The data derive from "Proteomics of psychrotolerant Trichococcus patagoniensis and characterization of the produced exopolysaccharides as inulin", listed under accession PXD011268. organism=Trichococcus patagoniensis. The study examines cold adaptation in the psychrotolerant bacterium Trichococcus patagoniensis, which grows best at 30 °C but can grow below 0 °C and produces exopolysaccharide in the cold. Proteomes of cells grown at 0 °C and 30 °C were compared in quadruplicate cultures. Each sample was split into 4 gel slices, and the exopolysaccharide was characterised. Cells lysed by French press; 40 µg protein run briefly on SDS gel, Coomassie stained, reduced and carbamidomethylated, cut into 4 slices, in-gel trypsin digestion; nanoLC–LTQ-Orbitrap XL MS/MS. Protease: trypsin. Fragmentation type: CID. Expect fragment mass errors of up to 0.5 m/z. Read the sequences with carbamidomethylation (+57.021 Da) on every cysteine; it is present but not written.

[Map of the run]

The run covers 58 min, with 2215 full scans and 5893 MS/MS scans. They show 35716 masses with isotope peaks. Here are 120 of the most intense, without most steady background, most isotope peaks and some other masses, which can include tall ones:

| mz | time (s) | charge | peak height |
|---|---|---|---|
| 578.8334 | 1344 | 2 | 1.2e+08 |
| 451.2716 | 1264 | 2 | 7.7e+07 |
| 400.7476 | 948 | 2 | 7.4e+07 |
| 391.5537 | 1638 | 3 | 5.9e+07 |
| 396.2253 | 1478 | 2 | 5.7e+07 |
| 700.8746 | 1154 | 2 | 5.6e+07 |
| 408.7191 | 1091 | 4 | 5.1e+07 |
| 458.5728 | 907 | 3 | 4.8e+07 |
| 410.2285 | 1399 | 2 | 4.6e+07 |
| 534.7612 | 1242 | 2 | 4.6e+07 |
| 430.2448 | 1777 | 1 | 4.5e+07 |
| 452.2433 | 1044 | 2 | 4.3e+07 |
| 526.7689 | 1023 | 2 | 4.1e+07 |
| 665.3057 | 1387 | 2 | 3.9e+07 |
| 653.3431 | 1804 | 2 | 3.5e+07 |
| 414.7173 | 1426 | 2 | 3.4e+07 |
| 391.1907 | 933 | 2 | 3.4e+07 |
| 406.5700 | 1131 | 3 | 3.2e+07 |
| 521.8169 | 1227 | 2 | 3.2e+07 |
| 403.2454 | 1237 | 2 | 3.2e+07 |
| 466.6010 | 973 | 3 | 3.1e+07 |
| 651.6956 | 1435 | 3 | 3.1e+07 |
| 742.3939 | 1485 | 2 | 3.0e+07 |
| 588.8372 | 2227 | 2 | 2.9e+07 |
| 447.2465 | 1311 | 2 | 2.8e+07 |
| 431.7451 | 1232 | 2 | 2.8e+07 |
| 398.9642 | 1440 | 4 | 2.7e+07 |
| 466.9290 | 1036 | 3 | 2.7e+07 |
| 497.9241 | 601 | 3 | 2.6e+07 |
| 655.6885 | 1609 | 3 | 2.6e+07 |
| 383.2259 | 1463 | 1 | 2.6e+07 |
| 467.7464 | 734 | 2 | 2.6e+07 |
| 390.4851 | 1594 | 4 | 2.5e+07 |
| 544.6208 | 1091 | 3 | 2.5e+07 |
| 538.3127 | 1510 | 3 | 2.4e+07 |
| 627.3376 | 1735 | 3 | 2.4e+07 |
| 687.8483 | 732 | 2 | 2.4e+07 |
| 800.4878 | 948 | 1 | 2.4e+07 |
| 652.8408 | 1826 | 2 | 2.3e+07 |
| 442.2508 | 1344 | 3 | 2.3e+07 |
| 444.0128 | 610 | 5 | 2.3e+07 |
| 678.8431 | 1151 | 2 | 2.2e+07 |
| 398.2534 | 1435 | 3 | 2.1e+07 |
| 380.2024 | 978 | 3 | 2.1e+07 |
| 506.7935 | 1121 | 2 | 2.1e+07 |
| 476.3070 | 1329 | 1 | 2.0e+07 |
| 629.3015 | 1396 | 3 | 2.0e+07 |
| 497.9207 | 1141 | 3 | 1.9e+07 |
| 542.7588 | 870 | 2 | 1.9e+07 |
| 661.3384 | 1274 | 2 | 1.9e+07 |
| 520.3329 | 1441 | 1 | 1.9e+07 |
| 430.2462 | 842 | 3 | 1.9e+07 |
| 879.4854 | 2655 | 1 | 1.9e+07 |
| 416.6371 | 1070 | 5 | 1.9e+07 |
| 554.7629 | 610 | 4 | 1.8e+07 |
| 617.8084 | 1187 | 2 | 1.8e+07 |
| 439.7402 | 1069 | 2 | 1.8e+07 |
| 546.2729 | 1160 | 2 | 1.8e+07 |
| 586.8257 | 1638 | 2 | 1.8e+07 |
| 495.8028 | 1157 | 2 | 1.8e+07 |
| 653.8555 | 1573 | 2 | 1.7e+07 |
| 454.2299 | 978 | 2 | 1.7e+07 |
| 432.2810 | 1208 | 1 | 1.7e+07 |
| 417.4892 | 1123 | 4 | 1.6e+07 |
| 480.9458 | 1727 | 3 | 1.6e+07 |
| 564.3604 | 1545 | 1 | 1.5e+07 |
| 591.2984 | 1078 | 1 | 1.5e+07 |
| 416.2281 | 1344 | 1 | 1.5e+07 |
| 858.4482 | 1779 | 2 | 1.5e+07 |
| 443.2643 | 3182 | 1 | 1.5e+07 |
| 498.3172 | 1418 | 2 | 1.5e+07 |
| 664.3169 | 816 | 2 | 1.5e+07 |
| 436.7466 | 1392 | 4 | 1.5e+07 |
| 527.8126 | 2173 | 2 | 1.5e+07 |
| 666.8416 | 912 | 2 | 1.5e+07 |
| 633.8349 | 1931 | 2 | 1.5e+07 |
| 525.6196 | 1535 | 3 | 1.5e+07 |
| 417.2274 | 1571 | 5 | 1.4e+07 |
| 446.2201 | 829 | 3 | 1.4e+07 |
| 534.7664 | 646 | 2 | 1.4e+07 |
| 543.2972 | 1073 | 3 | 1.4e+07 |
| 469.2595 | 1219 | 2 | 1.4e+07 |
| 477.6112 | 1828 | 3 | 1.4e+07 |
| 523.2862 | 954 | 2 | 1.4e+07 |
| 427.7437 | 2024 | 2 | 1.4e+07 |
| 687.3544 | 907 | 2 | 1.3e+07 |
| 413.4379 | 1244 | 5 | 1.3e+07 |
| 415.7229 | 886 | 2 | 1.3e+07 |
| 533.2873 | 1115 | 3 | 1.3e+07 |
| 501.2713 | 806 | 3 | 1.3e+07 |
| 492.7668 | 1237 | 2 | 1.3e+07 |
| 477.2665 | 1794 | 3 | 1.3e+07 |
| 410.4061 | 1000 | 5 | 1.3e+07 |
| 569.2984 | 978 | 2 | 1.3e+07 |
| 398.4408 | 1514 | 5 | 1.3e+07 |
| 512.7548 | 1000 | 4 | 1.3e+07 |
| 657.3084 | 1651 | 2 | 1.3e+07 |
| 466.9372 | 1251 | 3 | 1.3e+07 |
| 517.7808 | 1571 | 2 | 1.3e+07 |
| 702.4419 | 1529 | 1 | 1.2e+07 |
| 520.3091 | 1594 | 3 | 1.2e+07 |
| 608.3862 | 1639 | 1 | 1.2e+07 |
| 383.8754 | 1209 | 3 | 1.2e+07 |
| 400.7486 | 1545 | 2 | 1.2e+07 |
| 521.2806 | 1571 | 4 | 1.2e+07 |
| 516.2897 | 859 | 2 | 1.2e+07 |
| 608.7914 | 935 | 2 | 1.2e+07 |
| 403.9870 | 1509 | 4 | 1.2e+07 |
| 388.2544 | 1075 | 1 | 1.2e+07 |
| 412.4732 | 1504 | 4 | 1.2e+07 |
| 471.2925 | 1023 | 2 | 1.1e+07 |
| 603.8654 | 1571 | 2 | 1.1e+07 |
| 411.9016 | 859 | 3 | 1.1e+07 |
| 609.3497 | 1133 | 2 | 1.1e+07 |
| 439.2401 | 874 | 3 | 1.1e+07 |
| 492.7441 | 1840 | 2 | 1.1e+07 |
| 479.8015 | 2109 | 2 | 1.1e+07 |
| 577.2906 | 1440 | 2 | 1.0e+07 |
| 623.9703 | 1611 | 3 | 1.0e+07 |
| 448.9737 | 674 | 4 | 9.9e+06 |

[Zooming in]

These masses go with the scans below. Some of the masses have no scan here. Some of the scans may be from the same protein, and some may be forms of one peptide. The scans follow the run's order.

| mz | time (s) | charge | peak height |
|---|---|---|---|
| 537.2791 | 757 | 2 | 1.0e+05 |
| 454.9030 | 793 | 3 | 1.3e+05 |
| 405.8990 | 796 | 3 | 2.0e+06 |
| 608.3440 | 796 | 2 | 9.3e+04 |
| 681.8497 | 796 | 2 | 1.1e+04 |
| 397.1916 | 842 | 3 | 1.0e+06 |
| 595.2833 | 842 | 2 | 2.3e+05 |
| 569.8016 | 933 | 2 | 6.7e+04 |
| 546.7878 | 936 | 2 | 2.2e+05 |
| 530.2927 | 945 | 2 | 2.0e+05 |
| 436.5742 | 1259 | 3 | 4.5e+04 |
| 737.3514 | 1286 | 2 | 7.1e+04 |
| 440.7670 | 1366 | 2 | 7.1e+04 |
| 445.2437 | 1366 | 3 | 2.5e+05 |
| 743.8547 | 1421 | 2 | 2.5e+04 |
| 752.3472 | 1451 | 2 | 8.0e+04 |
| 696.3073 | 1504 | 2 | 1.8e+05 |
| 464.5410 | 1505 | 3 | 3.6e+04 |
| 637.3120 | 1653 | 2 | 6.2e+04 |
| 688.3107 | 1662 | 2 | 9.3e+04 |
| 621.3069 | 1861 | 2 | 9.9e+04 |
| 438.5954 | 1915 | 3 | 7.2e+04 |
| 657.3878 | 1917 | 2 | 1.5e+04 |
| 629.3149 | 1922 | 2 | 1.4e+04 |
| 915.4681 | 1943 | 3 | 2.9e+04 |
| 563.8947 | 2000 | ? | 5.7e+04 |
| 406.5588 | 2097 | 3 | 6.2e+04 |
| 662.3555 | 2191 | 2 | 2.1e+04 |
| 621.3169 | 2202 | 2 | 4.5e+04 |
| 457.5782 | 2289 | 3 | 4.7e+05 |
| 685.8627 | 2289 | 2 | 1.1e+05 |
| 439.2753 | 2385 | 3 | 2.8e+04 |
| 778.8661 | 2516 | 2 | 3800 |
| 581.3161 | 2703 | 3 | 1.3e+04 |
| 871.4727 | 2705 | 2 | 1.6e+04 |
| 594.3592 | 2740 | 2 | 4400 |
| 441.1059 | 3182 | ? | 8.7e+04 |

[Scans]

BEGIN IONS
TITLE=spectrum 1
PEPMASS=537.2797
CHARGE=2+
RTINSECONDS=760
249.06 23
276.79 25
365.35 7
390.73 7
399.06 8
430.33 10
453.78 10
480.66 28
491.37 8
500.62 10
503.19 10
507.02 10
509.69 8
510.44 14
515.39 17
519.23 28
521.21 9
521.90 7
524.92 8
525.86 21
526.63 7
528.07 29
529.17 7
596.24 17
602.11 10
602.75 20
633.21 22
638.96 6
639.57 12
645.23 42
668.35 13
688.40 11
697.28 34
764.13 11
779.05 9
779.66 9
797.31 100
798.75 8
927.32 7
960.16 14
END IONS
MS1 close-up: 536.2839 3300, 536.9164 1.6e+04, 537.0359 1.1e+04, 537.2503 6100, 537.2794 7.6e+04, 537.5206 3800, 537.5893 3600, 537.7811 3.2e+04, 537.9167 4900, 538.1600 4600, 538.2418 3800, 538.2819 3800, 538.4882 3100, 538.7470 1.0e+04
ID: LYEETKYK
P(correct): 99%
Also possible: none in contention
Explained peaks: {"y5": 668.35, "y6 +E": 797.31, "y6^2": 399.06, "y7 +Y": 960.16, "y7^2": 480.66, "b2 +LY": 276.79, "b6": 764.13, "b7 +Y": 927.32, "y4-NH3": 521.90, "a2": 249.06, "p-H2O^2": 528.07}

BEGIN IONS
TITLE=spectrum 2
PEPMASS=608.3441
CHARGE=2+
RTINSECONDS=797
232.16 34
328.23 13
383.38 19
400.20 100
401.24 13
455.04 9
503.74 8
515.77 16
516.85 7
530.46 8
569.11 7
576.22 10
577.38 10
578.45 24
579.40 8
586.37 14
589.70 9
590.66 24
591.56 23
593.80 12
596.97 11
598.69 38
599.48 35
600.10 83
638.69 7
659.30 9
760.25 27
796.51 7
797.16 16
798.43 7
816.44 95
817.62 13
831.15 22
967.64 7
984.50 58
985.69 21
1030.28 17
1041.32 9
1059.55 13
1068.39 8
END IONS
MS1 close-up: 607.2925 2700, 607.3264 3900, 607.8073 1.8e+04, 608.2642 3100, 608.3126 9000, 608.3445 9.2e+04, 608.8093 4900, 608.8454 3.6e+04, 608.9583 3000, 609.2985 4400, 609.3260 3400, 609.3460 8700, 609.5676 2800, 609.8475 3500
ID: RGADKLITEGR
P(correct): 90%
Also possible: none in contention
Explained peaks: {"y2 +GR": 232.16, "y7": 816.44, "y10 +GAD": 1059.55, "y10^2": 530.46, "b4": 400.20, "b9": 984.50, "y7-H2O": 798.43, "b9-NH3": 967.64, "b4 isotope": 401.24, "y7 isotope": 817.62, "b9 isotope": 985.69}

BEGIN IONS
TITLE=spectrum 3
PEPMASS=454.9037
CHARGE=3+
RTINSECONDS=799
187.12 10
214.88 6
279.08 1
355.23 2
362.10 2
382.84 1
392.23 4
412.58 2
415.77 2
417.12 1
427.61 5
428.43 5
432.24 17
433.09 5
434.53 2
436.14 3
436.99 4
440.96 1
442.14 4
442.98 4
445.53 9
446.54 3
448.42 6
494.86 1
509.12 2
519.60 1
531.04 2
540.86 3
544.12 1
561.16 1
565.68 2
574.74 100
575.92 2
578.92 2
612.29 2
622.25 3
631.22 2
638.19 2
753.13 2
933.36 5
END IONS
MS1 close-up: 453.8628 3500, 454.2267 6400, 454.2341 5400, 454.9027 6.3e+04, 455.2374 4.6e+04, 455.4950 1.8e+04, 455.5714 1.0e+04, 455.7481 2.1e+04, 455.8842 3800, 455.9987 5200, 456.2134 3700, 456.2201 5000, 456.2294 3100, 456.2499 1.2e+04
ID: TLSKPEQDM(ox)LGK
P(correct): 90%
Also possible: none in contention
Explained peaks: {"y8": 933.36, "y10^2 +SK": 574.74, "y11^2 +L": 631.22, "a2 or y2-NH3": 187.12}

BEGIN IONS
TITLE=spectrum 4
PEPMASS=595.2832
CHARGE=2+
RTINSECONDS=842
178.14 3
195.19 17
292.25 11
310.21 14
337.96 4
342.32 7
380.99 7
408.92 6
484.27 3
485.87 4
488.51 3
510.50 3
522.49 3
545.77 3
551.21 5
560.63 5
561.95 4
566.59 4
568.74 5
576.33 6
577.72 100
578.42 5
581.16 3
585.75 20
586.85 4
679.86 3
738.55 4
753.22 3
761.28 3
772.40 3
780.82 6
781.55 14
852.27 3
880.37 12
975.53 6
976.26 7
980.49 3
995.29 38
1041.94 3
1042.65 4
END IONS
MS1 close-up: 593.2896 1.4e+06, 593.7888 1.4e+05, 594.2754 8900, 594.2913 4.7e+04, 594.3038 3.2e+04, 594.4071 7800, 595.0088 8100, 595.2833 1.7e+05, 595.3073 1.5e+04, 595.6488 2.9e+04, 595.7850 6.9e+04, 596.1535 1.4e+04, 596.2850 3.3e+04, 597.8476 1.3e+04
ID: GHDVTENVYR
P(correct): 99%
Also possible: none in contention
Explained peaks: {"y2 +YR": 337.96, "y4 +NV": 551.21, "y6 +TE": 781.55, "y7 +V": 880.37, "y8 +D": 995.29, "b2 +GH": 195.19, "b3 +D": 310.21, "b4 +V": 408.92, "b7 +TEN": 753.22, "b8 +V": 852.27, "b3-H2O": 292.25, "a4": 380.99}

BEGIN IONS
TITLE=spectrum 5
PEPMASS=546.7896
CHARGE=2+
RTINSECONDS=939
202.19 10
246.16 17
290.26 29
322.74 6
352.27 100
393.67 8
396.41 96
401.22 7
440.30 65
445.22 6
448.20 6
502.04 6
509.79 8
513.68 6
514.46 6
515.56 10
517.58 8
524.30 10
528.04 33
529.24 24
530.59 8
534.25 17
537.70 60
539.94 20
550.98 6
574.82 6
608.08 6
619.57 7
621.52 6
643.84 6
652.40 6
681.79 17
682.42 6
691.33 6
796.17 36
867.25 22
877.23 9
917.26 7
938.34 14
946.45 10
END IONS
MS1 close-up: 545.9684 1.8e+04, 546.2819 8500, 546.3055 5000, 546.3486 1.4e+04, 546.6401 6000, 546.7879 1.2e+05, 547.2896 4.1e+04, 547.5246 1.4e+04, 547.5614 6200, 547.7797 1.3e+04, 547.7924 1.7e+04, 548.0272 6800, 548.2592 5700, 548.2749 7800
ID: GPAANGTTYIK
P(correct): 99%
Also possible: none in contention
Explained peaks: {"y4": 524.30, "y6 +GT": 682.42, "y7 +N": 796.17, "y8 +A": 867.25, "y9 +A": 938.34, "b10": 946.45, "y5-NH3": 608.08, "b7-H2O": 550.98, "p-H2O^2": 537.70}

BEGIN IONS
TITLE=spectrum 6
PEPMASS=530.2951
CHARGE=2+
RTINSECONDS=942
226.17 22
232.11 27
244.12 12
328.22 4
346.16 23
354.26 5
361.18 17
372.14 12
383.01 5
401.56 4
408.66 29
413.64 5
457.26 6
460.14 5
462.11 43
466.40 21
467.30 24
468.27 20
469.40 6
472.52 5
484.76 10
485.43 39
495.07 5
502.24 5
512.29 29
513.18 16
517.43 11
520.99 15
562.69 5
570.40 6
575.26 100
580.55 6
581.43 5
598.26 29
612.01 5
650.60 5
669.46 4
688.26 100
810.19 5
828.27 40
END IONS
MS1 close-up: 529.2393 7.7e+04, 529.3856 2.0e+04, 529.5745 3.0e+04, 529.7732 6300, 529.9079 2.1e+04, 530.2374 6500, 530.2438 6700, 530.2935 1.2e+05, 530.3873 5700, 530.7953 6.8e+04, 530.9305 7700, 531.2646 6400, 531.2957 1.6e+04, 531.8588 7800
Against scan 2, the neutral mass is about 156.10 Da lighter. Recurring here: scan 2's y2. Moved by the same mass: that scan's b4 to 244.12 (b3 here), b9 to 828.27 (b8 here).
ID: GADKLITEGR
P(correct): 99%
Also possible: none in contention
Explained peaks: {"y2 +GR": 232.11, "y3 +E": 361.18, "y4 +T": 462.11, "y5 +I": 575.26, "y6 +L": 688.26, "y7^2 +K": 408.66, "y8^2 +D": 466.40, "b3 +GAD": 244.12, "b4 +K": 372.14, "b5 +L": 485.43, "b6 +I": 598.26, "b8 +TE": 828.27, "b3-H2O": 226.17, "b4-H2O": 354.26, "b5-H2O": 467.30, "a6": 570.40}

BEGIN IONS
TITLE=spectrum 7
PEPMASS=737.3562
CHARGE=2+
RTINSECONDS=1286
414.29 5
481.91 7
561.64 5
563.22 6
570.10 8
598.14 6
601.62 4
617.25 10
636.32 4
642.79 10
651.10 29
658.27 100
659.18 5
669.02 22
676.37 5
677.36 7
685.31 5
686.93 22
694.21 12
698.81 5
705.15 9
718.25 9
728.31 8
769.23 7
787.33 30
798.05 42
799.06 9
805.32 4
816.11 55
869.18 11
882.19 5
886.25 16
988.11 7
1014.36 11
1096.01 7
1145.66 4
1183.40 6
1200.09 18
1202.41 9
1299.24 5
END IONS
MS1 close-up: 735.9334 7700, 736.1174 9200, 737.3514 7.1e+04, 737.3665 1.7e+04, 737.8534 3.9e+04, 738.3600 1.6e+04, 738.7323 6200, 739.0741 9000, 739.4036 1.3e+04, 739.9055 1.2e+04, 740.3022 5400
ID: ATVGMQVEPGDDVR
P(correct): 99%
Also possible: none in contention
Explained peaks: {"y6": 658.27, "y7 +E": 787.33, "y8 +V": 886.25, "y9 +Q": 1014.36, "y11 +GM": 1202.41, "y11^2": 601.62, "y12^2 +V": 651.10, "b8": 816.11, "y7-H2O": 769.23, "y8-NH3": 869.18, "b6-H2O": 570.10, "b7-H2O": 669.02, "b8-H2O": 798.05, "b12-NH3": 1183.40, "p-H2O^2": 728.31, "b8-H2O isotope": 799.06}

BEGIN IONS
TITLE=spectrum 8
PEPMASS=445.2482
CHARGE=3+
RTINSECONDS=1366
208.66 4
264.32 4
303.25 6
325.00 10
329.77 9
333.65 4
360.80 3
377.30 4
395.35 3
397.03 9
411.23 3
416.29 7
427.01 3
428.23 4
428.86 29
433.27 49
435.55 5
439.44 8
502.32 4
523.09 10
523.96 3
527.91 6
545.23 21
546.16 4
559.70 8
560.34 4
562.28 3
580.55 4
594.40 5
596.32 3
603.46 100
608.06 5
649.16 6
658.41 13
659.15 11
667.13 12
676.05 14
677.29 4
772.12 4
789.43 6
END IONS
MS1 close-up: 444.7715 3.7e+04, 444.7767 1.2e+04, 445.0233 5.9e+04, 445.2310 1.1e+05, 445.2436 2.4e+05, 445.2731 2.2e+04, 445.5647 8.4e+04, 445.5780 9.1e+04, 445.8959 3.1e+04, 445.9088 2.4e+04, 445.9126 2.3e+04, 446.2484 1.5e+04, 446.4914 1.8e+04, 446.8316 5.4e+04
ID: KSDDVMLELKR
P(correct): 90%
Also possible: none in contention
Explained peaks: {"y2 +KR": 303.25, "y3 +L": 416.29, "y3^2": 208.66, "y5 +LE": 658.41, "y8^2 +DVM": 502.32, "y9^2 +D": 559.70, "y10^2 +S": 603.46, "b4-H2O": 428.23, "y5^2 or b6-H2O^2": 329.77, "b5 or y4": 545.23, "p-H2O^3": 439.44}

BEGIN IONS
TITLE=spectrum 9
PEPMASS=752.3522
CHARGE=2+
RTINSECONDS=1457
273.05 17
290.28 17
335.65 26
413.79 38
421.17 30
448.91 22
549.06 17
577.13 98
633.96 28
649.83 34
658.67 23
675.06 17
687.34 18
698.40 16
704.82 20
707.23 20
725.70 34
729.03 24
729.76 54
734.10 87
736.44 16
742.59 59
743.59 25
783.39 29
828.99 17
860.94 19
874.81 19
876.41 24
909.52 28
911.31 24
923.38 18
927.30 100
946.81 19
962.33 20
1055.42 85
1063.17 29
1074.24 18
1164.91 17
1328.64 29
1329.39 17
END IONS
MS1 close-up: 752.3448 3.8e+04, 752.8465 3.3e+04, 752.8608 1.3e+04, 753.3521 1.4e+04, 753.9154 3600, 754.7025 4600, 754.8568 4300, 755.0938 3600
ID: no reliable match

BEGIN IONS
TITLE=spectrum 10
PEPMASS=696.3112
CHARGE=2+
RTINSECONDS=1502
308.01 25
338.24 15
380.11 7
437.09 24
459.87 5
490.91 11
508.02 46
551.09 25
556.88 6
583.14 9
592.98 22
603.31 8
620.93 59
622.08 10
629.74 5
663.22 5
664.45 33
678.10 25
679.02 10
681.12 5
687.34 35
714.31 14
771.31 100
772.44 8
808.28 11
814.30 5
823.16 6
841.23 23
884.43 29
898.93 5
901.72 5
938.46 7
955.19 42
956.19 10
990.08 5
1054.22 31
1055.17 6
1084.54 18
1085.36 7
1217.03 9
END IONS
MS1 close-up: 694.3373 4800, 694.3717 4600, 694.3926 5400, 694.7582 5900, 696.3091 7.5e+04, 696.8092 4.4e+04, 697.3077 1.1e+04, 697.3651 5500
ID: M(ox)CEALGYNVYR
P(correct): 99%
Also possible: none in contention
Explained peaks: {"y2 +YR": 338.24, "y4 +NV": 551.09, "y5 +Y": 714.31, "y6 +G": 771.31, "y7 +L": 884.43, "y9 +EA": 1084.54, "b2 +M(ox)C": 308.01, "b4 +EA": 508.02, "b5 +L": 620.93, "b6 +G": 678.10, "b7 +Y": 841.23, "b9 +NV": 1054.22, "y8-NH3": 938.46, "b7-H2O": 823.16, "y3 or b3": 437.09, "b8 or y8": 955.19, "p-H2O^2": 687.34, "b5 isotope": 622.08, "b6 isotope": 679.02, "y6 isotope": 772.44, "b9 isotope": 1055.17, "y9 isotope": 1085.36}

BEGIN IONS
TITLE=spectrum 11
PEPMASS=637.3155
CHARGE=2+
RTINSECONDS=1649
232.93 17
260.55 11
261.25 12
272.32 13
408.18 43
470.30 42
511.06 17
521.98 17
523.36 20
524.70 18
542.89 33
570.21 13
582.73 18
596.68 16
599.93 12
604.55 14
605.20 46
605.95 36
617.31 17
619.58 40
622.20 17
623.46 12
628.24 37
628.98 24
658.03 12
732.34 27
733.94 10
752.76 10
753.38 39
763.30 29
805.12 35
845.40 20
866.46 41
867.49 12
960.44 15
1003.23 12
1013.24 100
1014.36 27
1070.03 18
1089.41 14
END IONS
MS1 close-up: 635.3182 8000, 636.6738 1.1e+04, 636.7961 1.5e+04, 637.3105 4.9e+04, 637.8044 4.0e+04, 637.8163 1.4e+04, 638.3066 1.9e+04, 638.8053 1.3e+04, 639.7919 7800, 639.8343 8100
ID: M(ox)IM(ox)LIESGYGK
P(correct): 99%
Also possible: none in contention
Explained peaks: {"y5": 511.06, "y7 +IE": 753.38, "y8 +L": 866.46, "y9 +M(ox)": 1013.24, "b2 +M(ox)I": 261.25, "b3 +M(ox)": 408.18, "b6 +LIE": 763.30, "y6-H2O": 622.20, "a2": 232.93, "p-H2O^2": 628.24, "y8 isotope": 867.49, "y9 isotope": 1014.36}

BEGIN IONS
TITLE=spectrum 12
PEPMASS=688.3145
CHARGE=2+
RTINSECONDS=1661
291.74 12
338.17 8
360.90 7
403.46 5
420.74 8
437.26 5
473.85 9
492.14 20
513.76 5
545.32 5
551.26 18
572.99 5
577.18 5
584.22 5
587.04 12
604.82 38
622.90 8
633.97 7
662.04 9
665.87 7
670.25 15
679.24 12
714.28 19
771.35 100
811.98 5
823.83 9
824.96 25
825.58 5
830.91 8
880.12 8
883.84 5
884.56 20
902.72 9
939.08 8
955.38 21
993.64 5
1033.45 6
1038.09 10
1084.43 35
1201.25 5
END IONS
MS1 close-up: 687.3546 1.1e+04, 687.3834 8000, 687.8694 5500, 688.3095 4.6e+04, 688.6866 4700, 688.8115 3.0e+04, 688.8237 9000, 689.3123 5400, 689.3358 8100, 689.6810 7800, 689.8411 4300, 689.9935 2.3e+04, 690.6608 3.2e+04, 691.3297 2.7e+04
Compared with scan 10, the neutral mass is about 15.99 Da lighter. Recurring here: scan 10's y2, y4, y5, y6, y7 and y9. Moved by the same mass: scan 10's b2 to 291.74, b4 to 492.14, b5 to 604.82, b6 to 662.04, b9 to 1038.09.
ID: MCEALGYNVYR
P(correct): 99%
Also possible: none in contention
Explained peaks: {"y2 +YR": 338.17, "y3 +V": 437.26, "y4 +N": 551.26, "y5 +Y": 714.28, "y6 +G": 771.35, "y7 +L": 884.56, "y8 +A": 955.38, "y9 +E": 1084.43, "y10^2 +C": 622.90, "b2 +MC": 291.74, "b4 +EA": 492.14, "b5 +L": 604.82, "b6 +G": 662.04, "b8 +YN": 939.08, "b9 +V": 1038.09, "b10 +Y": 1201.25, "b4-H2O": 473.85, "b5-H2O": 587.04, "a5": 577.18, "p-H2O^2": 679.24}

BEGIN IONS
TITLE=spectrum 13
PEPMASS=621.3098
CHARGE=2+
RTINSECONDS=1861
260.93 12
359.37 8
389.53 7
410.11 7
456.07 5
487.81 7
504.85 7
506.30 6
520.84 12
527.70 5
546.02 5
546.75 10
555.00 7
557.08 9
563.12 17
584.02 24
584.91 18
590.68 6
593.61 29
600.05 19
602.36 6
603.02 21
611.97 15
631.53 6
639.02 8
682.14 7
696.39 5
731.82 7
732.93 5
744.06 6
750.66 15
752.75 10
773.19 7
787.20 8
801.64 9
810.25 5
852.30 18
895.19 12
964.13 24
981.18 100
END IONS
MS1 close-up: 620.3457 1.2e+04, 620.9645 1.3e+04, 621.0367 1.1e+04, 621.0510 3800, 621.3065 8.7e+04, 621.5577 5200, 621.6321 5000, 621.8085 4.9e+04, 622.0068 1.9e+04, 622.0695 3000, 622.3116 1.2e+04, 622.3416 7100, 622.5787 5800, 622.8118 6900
ID: LFEDLNYEAK
P(correct): 90%
Also possible: none in contention
Explained peaks: {"y7": 852.30, "y8 +E": 981.18, "b2 +LF": 260.93, "b7": 895.19, "b5-H2O": 600.05, "p-H2O^2": 611.97}

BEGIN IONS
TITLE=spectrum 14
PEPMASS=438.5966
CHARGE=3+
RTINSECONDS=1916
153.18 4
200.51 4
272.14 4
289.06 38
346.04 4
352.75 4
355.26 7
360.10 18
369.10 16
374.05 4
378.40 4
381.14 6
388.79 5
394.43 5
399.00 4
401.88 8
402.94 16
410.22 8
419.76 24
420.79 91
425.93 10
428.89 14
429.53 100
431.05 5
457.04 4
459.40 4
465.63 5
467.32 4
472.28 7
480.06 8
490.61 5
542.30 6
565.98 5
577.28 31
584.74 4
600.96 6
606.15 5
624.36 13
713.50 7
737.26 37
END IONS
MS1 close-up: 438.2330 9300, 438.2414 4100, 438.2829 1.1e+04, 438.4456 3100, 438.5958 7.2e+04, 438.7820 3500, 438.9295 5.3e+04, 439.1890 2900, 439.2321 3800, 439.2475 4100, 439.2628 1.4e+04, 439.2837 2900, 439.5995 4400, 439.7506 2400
ID: VRPIASLPFASR
P(correct): 90%
Also possible: none in contention
Explained peaks: {"y4": 480.06, "y5 +P": 577.28, "y5^2": 289.06, "b6": 624.36, "b7 +L": 737.26, "b7^2": 369.10, "b7-H2O^2": 360.10}

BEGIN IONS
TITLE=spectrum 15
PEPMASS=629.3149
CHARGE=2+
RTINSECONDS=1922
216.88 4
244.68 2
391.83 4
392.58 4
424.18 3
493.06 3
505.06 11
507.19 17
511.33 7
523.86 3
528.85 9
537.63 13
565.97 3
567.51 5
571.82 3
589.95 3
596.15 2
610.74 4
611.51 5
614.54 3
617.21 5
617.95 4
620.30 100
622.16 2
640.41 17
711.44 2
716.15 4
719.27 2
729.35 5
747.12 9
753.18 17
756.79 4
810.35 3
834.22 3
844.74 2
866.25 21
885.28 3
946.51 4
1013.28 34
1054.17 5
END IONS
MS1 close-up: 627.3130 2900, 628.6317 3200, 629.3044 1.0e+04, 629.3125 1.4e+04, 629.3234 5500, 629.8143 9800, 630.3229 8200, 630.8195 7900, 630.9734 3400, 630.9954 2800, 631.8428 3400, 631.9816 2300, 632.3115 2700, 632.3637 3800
Compared with scan 11, this peptide measures about 16.00 Da lighter. Recurring here: that scan's y7, y8 and y9. Shifted by that mass: that scan's b3 to 391.83, b6 to 747.12.
ID: MIM(ox)LIESGYGK
P(correct): 98%
Also possible: none in contention
Explained peaks: {"y4": 424.18, "y6 +ES": 640.41, "y7 +I": 753.18, "y8 +L": 866.25, "y9 +M(ox)": 1013.28, "y9^2": 507.19, "b3 +MIM(ox)": 391.83, "b4 +L": 505.06, "b5 +I": 617.95, "b6 +E": 747.12, "b7 +S": 834.22, "b9 +GY": 1054.17, "y5-H2O": 493.06, "y6-H2O": 622.16, "b6-H2O": 729.35, "a2": 216.88, "a6": 719.27, "p-H2O^2": 620.30}

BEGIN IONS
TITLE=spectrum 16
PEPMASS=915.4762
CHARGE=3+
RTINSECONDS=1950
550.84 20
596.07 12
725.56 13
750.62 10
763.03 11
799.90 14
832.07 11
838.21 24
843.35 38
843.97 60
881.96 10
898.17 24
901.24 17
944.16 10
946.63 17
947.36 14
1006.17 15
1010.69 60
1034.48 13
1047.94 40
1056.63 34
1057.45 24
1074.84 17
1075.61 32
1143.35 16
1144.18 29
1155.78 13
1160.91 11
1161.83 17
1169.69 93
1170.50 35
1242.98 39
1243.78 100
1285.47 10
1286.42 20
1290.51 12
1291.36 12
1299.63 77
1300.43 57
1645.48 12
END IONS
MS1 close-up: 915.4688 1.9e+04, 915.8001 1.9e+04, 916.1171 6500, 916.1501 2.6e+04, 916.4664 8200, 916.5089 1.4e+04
ID: SENQHEKEYVVSVDRPITPEFLK
P(correct): 99%
Also possible: none in contention
Explained peaks: {"y9^2": 550.84, "y15^2": 881.96, "y16^2 +E": 946.63, "y17^2 +K": 1010.69, "y18^2 +E": 1074.84, "y19^3 +H": 763.03, "b5": 596.07, "b15^2": 901.24, "b17^2 +PI": 1006.17, "b18^2 +T": 1056.63, "b20^2 +PE": 1169.69, "b21^2 +F": 1242.98, "b22^2 +L": 1299.63, "b20-H2O^2 or b20-NH3^2": 1160.91}

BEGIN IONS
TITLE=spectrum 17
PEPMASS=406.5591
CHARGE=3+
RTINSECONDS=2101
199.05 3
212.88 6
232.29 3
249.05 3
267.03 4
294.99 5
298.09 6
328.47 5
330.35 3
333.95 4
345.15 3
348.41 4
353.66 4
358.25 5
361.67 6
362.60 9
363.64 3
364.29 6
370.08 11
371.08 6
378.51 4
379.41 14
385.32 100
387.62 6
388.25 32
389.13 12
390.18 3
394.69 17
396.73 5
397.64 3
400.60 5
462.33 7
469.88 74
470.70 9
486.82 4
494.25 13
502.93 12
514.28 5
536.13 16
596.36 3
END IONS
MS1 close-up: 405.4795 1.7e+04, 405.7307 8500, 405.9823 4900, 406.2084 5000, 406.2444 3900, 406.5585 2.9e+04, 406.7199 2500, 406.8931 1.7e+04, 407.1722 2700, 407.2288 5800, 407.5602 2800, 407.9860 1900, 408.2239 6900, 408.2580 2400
ID: M(ox)FSKLTSLFK
P(correct): 90%
Also possible: none in contention
Explained peaks: {"y4": 494.25, "b2 +M(ox)F": 294.99, "b6^2": 362.60, "y9^2 or b9^2": 536.13}

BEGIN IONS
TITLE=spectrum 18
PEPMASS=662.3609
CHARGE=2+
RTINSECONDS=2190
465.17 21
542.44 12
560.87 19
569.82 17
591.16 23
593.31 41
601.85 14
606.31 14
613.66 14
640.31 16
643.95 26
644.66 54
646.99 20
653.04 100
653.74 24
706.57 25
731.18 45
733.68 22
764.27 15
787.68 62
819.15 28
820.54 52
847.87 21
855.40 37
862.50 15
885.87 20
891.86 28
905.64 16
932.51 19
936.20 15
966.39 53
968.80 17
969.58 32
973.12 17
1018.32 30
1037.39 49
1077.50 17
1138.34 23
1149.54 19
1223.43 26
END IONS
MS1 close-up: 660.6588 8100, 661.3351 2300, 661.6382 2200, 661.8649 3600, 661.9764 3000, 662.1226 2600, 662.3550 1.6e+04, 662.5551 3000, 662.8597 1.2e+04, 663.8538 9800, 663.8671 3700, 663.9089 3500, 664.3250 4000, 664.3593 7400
ID: GQTAFIIQNFGK
P(correct): 99%
Also possible: none in contention
Explained peaks: {"y4": 465.17, "y5 +Q": 593.31, "y7 +II": 819.15, "y8 +F": 966.39, "y9 +A": 1037.39, "y10 +T": 1138.34, "y10^2": 569.82, "b7": 731.18, "p-H2O^2": 653.04}

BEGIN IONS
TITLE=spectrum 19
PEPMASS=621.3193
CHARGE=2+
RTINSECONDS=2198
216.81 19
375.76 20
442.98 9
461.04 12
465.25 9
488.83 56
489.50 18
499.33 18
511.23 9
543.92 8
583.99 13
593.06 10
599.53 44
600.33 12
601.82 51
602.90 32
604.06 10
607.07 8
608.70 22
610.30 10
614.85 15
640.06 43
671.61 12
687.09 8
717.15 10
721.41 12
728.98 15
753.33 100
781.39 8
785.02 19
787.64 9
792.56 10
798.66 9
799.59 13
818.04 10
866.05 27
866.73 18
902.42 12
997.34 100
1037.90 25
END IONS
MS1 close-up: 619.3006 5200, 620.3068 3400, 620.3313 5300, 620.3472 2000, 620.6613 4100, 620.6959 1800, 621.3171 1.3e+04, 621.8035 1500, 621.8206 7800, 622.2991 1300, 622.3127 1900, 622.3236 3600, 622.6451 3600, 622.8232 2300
Relative to scan 15, the neutral mass is about 15.99 Da lighter. Shared peaks include that scan's y6, y7 and y8. Shifted by that mass, divided by the ion's charge: that scan's b3 to 375.76, b4 to 488.83, y9 to 997.34, y9^2 to 499.33.
ID: MIMLIESGYGK
P(correct): 99%
Also possible: none in contention
Explained peaks: {"y5": 511.23, "y6 +E": 640.06, "y7 +I": 753.33, "y8 +L": 866.05, "y9 +M": 997.34, "y9^2": 499.33, "b3 +MIM": 375.76, "b4 +L": 488.83, "a2": 216.81, "a4": 461.04}

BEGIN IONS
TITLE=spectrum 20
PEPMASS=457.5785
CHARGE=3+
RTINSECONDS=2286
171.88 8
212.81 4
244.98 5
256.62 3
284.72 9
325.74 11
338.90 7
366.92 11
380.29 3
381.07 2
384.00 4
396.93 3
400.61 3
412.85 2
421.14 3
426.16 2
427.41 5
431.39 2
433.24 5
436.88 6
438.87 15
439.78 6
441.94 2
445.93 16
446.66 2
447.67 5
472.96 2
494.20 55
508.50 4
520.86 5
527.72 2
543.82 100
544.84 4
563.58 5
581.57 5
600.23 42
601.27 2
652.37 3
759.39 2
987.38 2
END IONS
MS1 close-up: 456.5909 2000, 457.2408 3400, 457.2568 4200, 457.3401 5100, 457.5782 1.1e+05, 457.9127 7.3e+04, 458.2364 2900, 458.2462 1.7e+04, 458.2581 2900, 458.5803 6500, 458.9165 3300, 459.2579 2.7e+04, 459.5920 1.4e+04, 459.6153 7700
ID: GNIVDLVNHSFR
P(correct): 90%
Also possible: none in contention
Explained peaks: {"y6": 759.39, "y6^2": 380.29, "y7^2 +L": 436.88, "y8 +D": 987.38, "y8^2": 494.20, "y9^2 +V": 543.82, "y10^2 +I": 600.23, "y11^3 +N": 438.87, "b2 +GN": 171.88, "b3 +I": 284.72, "b4 +V": 384.00, "b4-NH3": 366.92}

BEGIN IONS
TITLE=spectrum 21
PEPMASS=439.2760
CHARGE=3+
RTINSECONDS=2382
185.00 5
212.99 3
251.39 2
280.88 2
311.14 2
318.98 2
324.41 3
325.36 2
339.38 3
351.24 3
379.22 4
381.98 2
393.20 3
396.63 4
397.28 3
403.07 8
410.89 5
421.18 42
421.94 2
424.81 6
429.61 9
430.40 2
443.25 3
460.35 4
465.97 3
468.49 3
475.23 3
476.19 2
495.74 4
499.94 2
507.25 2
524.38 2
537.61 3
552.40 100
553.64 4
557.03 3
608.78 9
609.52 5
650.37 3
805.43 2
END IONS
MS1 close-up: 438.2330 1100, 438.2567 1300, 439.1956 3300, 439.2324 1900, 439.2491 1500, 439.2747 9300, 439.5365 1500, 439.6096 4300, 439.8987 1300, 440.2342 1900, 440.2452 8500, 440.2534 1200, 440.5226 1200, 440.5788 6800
ID: VLLNAFLIERK
P(correct): 90%
Also possible: none in contention
Explained peaks: {"y6": 805.43, "y9^2 +LNA": 552.40, "y10^2 +L": 608.78, "y7-H2O^2": 429.61}

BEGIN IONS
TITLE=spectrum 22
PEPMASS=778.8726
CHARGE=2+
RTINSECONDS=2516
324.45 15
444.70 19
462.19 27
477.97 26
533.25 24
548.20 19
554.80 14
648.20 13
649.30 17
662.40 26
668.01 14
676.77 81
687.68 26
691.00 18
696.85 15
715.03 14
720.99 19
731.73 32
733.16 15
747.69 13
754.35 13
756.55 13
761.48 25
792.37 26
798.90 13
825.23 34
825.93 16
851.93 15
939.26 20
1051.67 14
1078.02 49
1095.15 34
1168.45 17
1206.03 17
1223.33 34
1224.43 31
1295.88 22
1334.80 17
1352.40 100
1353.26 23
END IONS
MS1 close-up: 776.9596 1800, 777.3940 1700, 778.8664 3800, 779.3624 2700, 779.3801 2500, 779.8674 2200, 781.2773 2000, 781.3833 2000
ID: LFEDLNYEAKEW
P(correct): 99%
Also possible: none in contention
Explained peaks: {"y3 +KEW": 462.19, "y4 +A": 533.25, "y5 +E": 662.40, "y6 +Y": 825.23, "y7 +N": 939.26, "b9": 1095.15, "b10 +K": 1223.33, "b11 +E": 1352.40, "b11^2": 676.77, "b10 isotope": 1224.43, "b11 isotope": 1353.26}

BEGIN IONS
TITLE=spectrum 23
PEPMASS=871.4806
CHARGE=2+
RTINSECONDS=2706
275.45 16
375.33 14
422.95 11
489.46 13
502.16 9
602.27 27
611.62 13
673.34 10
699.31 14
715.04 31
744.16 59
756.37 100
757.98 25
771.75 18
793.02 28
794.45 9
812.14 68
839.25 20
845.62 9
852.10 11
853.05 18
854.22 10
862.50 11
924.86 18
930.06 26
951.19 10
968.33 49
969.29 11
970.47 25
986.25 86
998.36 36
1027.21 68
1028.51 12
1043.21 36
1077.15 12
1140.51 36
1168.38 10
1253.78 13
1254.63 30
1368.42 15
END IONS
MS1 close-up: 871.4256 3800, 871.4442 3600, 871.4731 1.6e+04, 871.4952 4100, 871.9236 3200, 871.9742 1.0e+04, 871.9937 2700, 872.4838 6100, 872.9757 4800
ID: IM(ox)NINLGTLPIGQWR
P(correct): 99%
Also possible: none in contention
Explained peaks: {"y6": 756.37, "y8 +TL": 970.47, "y9 +G": 1027.21, "y10 +L": 1140.51, "y11 +N": 1254.63, "b3 +IM(ox)N": 375.33, "b5 +IN": 602.27, "b6 +L": 715.04, "b9 +GTL": 986.25, "b12 +PIG": 1253.78, "b9-H2O": 968.33, "p-H2O^2": 862.50, "b9-H2O isotope": 969.29}

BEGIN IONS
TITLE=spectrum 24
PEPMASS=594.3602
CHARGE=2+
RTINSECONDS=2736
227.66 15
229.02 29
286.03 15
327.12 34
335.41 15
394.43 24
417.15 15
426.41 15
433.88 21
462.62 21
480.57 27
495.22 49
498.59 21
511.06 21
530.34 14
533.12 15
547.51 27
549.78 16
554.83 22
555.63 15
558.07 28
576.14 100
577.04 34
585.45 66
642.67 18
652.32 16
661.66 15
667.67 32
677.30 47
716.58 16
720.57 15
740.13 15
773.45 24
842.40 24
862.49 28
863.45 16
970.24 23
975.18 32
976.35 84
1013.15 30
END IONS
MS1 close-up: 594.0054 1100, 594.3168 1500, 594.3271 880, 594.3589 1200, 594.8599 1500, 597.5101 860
ID: VLLNAFLIER
P(correct): 98%
Also possible: none in contention
Explained peaks: {"y3 +IER": 417.15, "y4 +L": 530.34, "y5 +F": 677.30, "y7 +NA": 862.49, "y8 +L": 975.18, "b5": 511.06, "b9": 1013.15, "y2-H2O": 286.03, "p-H2O^2": 585.45, "y7 isotope": 863.45}

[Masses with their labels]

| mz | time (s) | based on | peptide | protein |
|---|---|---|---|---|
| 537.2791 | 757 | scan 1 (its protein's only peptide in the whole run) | LYEETKYK | Ketoacyl reductase (A0A2T5IHJ4) (rests on one peptide) |
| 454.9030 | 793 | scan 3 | TLSKPEQDM(ox)LGK | Ribonucleoside-diphosphate reductase subunit beta (A0A2T5IBP8) |
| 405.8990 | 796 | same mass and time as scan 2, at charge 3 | RGADKLITEGR | Pseudouridine synthase (A0A2T5IEI8) |
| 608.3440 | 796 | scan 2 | RGADKLITEGR | Pseudouridine synthase (A0A2T5IEI8) |
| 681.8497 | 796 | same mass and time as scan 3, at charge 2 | TLSKPEQDM(ox)LGK | Ribonucleoside-diphosphate reductase subunit beta (A0A2T5IBP8) |
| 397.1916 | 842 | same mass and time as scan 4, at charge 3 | GHDVTENVYR | acetyl-CoA carboxytransferase (A0A2T5IKF8) |
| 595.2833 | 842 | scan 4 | GHDVTENVYR | acetyl-CoA carboxytransferase (A0A2T5IKF8) |
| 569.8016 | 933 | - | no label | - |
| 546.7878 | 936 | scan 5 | GPAANGTTYIK | Nucleoside ABC transporter membrane protein (A0A2T5ILF9) |
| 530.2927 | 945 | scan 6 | GADKLITEGR | Pseudouridine synthase (A0A2T5IEI8) |
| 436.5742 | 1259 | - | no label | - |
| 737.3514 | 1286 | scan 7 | ATVGMQVEPGDDVR | Pseudouridine synthase (A0A2T5IEI8) |
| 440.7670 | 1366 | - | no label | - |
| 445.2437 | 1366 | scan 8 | KSDDVMLELKR | acetyl-CoA carboxytransferase (A0A2T5IKF8) |
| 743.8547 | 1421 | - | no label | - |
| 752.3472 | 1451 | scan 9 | no label | - |
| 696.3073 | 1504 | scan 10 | M(ox)CEALGYNVYR | Pseudouridine synthase (A0A2T5IEI8) |
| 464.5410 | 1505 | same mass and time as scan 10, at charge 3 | M(ox)CEALGYNVYR | Pseudouridine synthase (A0A2T5IEI8) |
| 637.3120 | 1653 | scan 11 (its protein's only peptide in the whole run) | M(ox)IM(ox)LIESGYGK | Sodium/proton antiporter (CPA1 family) (A0A2T5IM33) (rests on one peptide) |
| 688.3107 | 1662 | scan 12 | MCEALGYNVYR | Pseudouridine synthase (A0A2T5IEI8) |
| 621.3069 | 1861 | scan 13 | LFEDLNYEAK | Pseudouridine synthase (A0A2T5IEI8) |
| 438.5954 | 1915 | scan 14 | VRPIASLPFASR | Glucose-1-phosphate adenylyltransferase (A0A2T5IN24) |
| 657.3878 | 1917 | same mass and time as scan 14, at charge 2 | VRPIASLPFASR | Glucose-1-phosphate adenylyltransferase (A0A2T5IN24) |
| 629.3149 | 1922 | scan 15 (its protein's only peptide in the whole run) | MIM(ox)LIESGYGK | Sodium/proton antiporter (CPA1 family) (A0A2T5IM33) (rests on one peptide) |
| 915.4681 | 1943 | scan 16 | SENQHEKEYVVSVDRPITPEFLK | Pseudouridine synthase (A0A2T5IEI8) |
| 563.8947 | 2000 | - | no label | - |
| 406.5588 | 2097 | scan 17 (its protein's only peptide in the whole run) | M(ox)FSKLTSLFK | Uncharacterized protein (A0A2T5ILN5) (rests on one peptide) |
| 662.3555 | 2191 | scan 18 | GQTAFIIQNFGK | Nucleoside ABC transporter membrane protein (A0A2T5ILF9) |
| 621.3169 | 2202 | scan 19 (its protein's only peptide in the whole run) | MIMLIESGYGK | Sodium/proton antiporter (CPA1 family) (A0A2T5IM33) (rests on one peptide) |
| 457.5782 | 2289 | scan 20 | GNIVDLVNHSFR | Pseudouridine synthase (A0A2T5IEI8) |
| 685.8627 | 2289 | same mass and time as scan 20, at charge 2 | GNIVDLVNHSFR | Pseudouridine synthase (A0A2T5IEI8) |
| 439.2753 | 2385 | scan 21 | VLLNAFLIERK | LacI family transcriptional regulator (A0A2T5ID55) |
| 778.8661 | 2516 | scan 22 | LFEDLNYEAKEW | Pseudouridine synthase (A0A2T5IEI8) |
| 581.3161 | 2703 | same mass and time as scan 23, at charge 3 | IM(ox)NINLGTLPIGQWR | Pseudouridine synthase (A0A2T5IEI8) |
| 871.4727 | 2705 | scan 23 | IM(ox)NINLGTLPIGQWR | Pseudouridine synthase (A0A2T5IEI8) |
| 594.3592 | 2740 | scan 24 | VLLNAFLIER | LacI family transcriptional regulator (A0A2T5ID55) |
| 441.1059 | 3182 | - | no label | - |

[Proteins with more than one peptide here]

- Scans 2, 6, 7, 10, 12, 13, 16, 20, 22 and 23: 9 peptides of Pseudouridine synthase (C8U37_11830, A0A2T5IEI8). These scans cover residues 16-26, 34-47, 80-91, 121-143, 184-194, 200-214 and 224-235 of its 235 residues.
- Scans 4 and 8: 2 peptides of acetyl-CoA carboxytransferase (C8U37_10969, A0A2T5IKF8). These scans cover residues 65-74 and 222-232 of its 260 residues.
- Scans 5 and 18: 2 peptides of Nucleoside ABC transporter membrane protein (C8U37_10731, A0A2T5ILF9). These scans cover residues 124-135 and 307-317 of its 319 residues.
- Scans 21 and 24: 2 peptides of LacI family transcriptional regulator (C8U37_1203, A0A2T5ID55). These scans cover residues 316-326 of its 328 residues.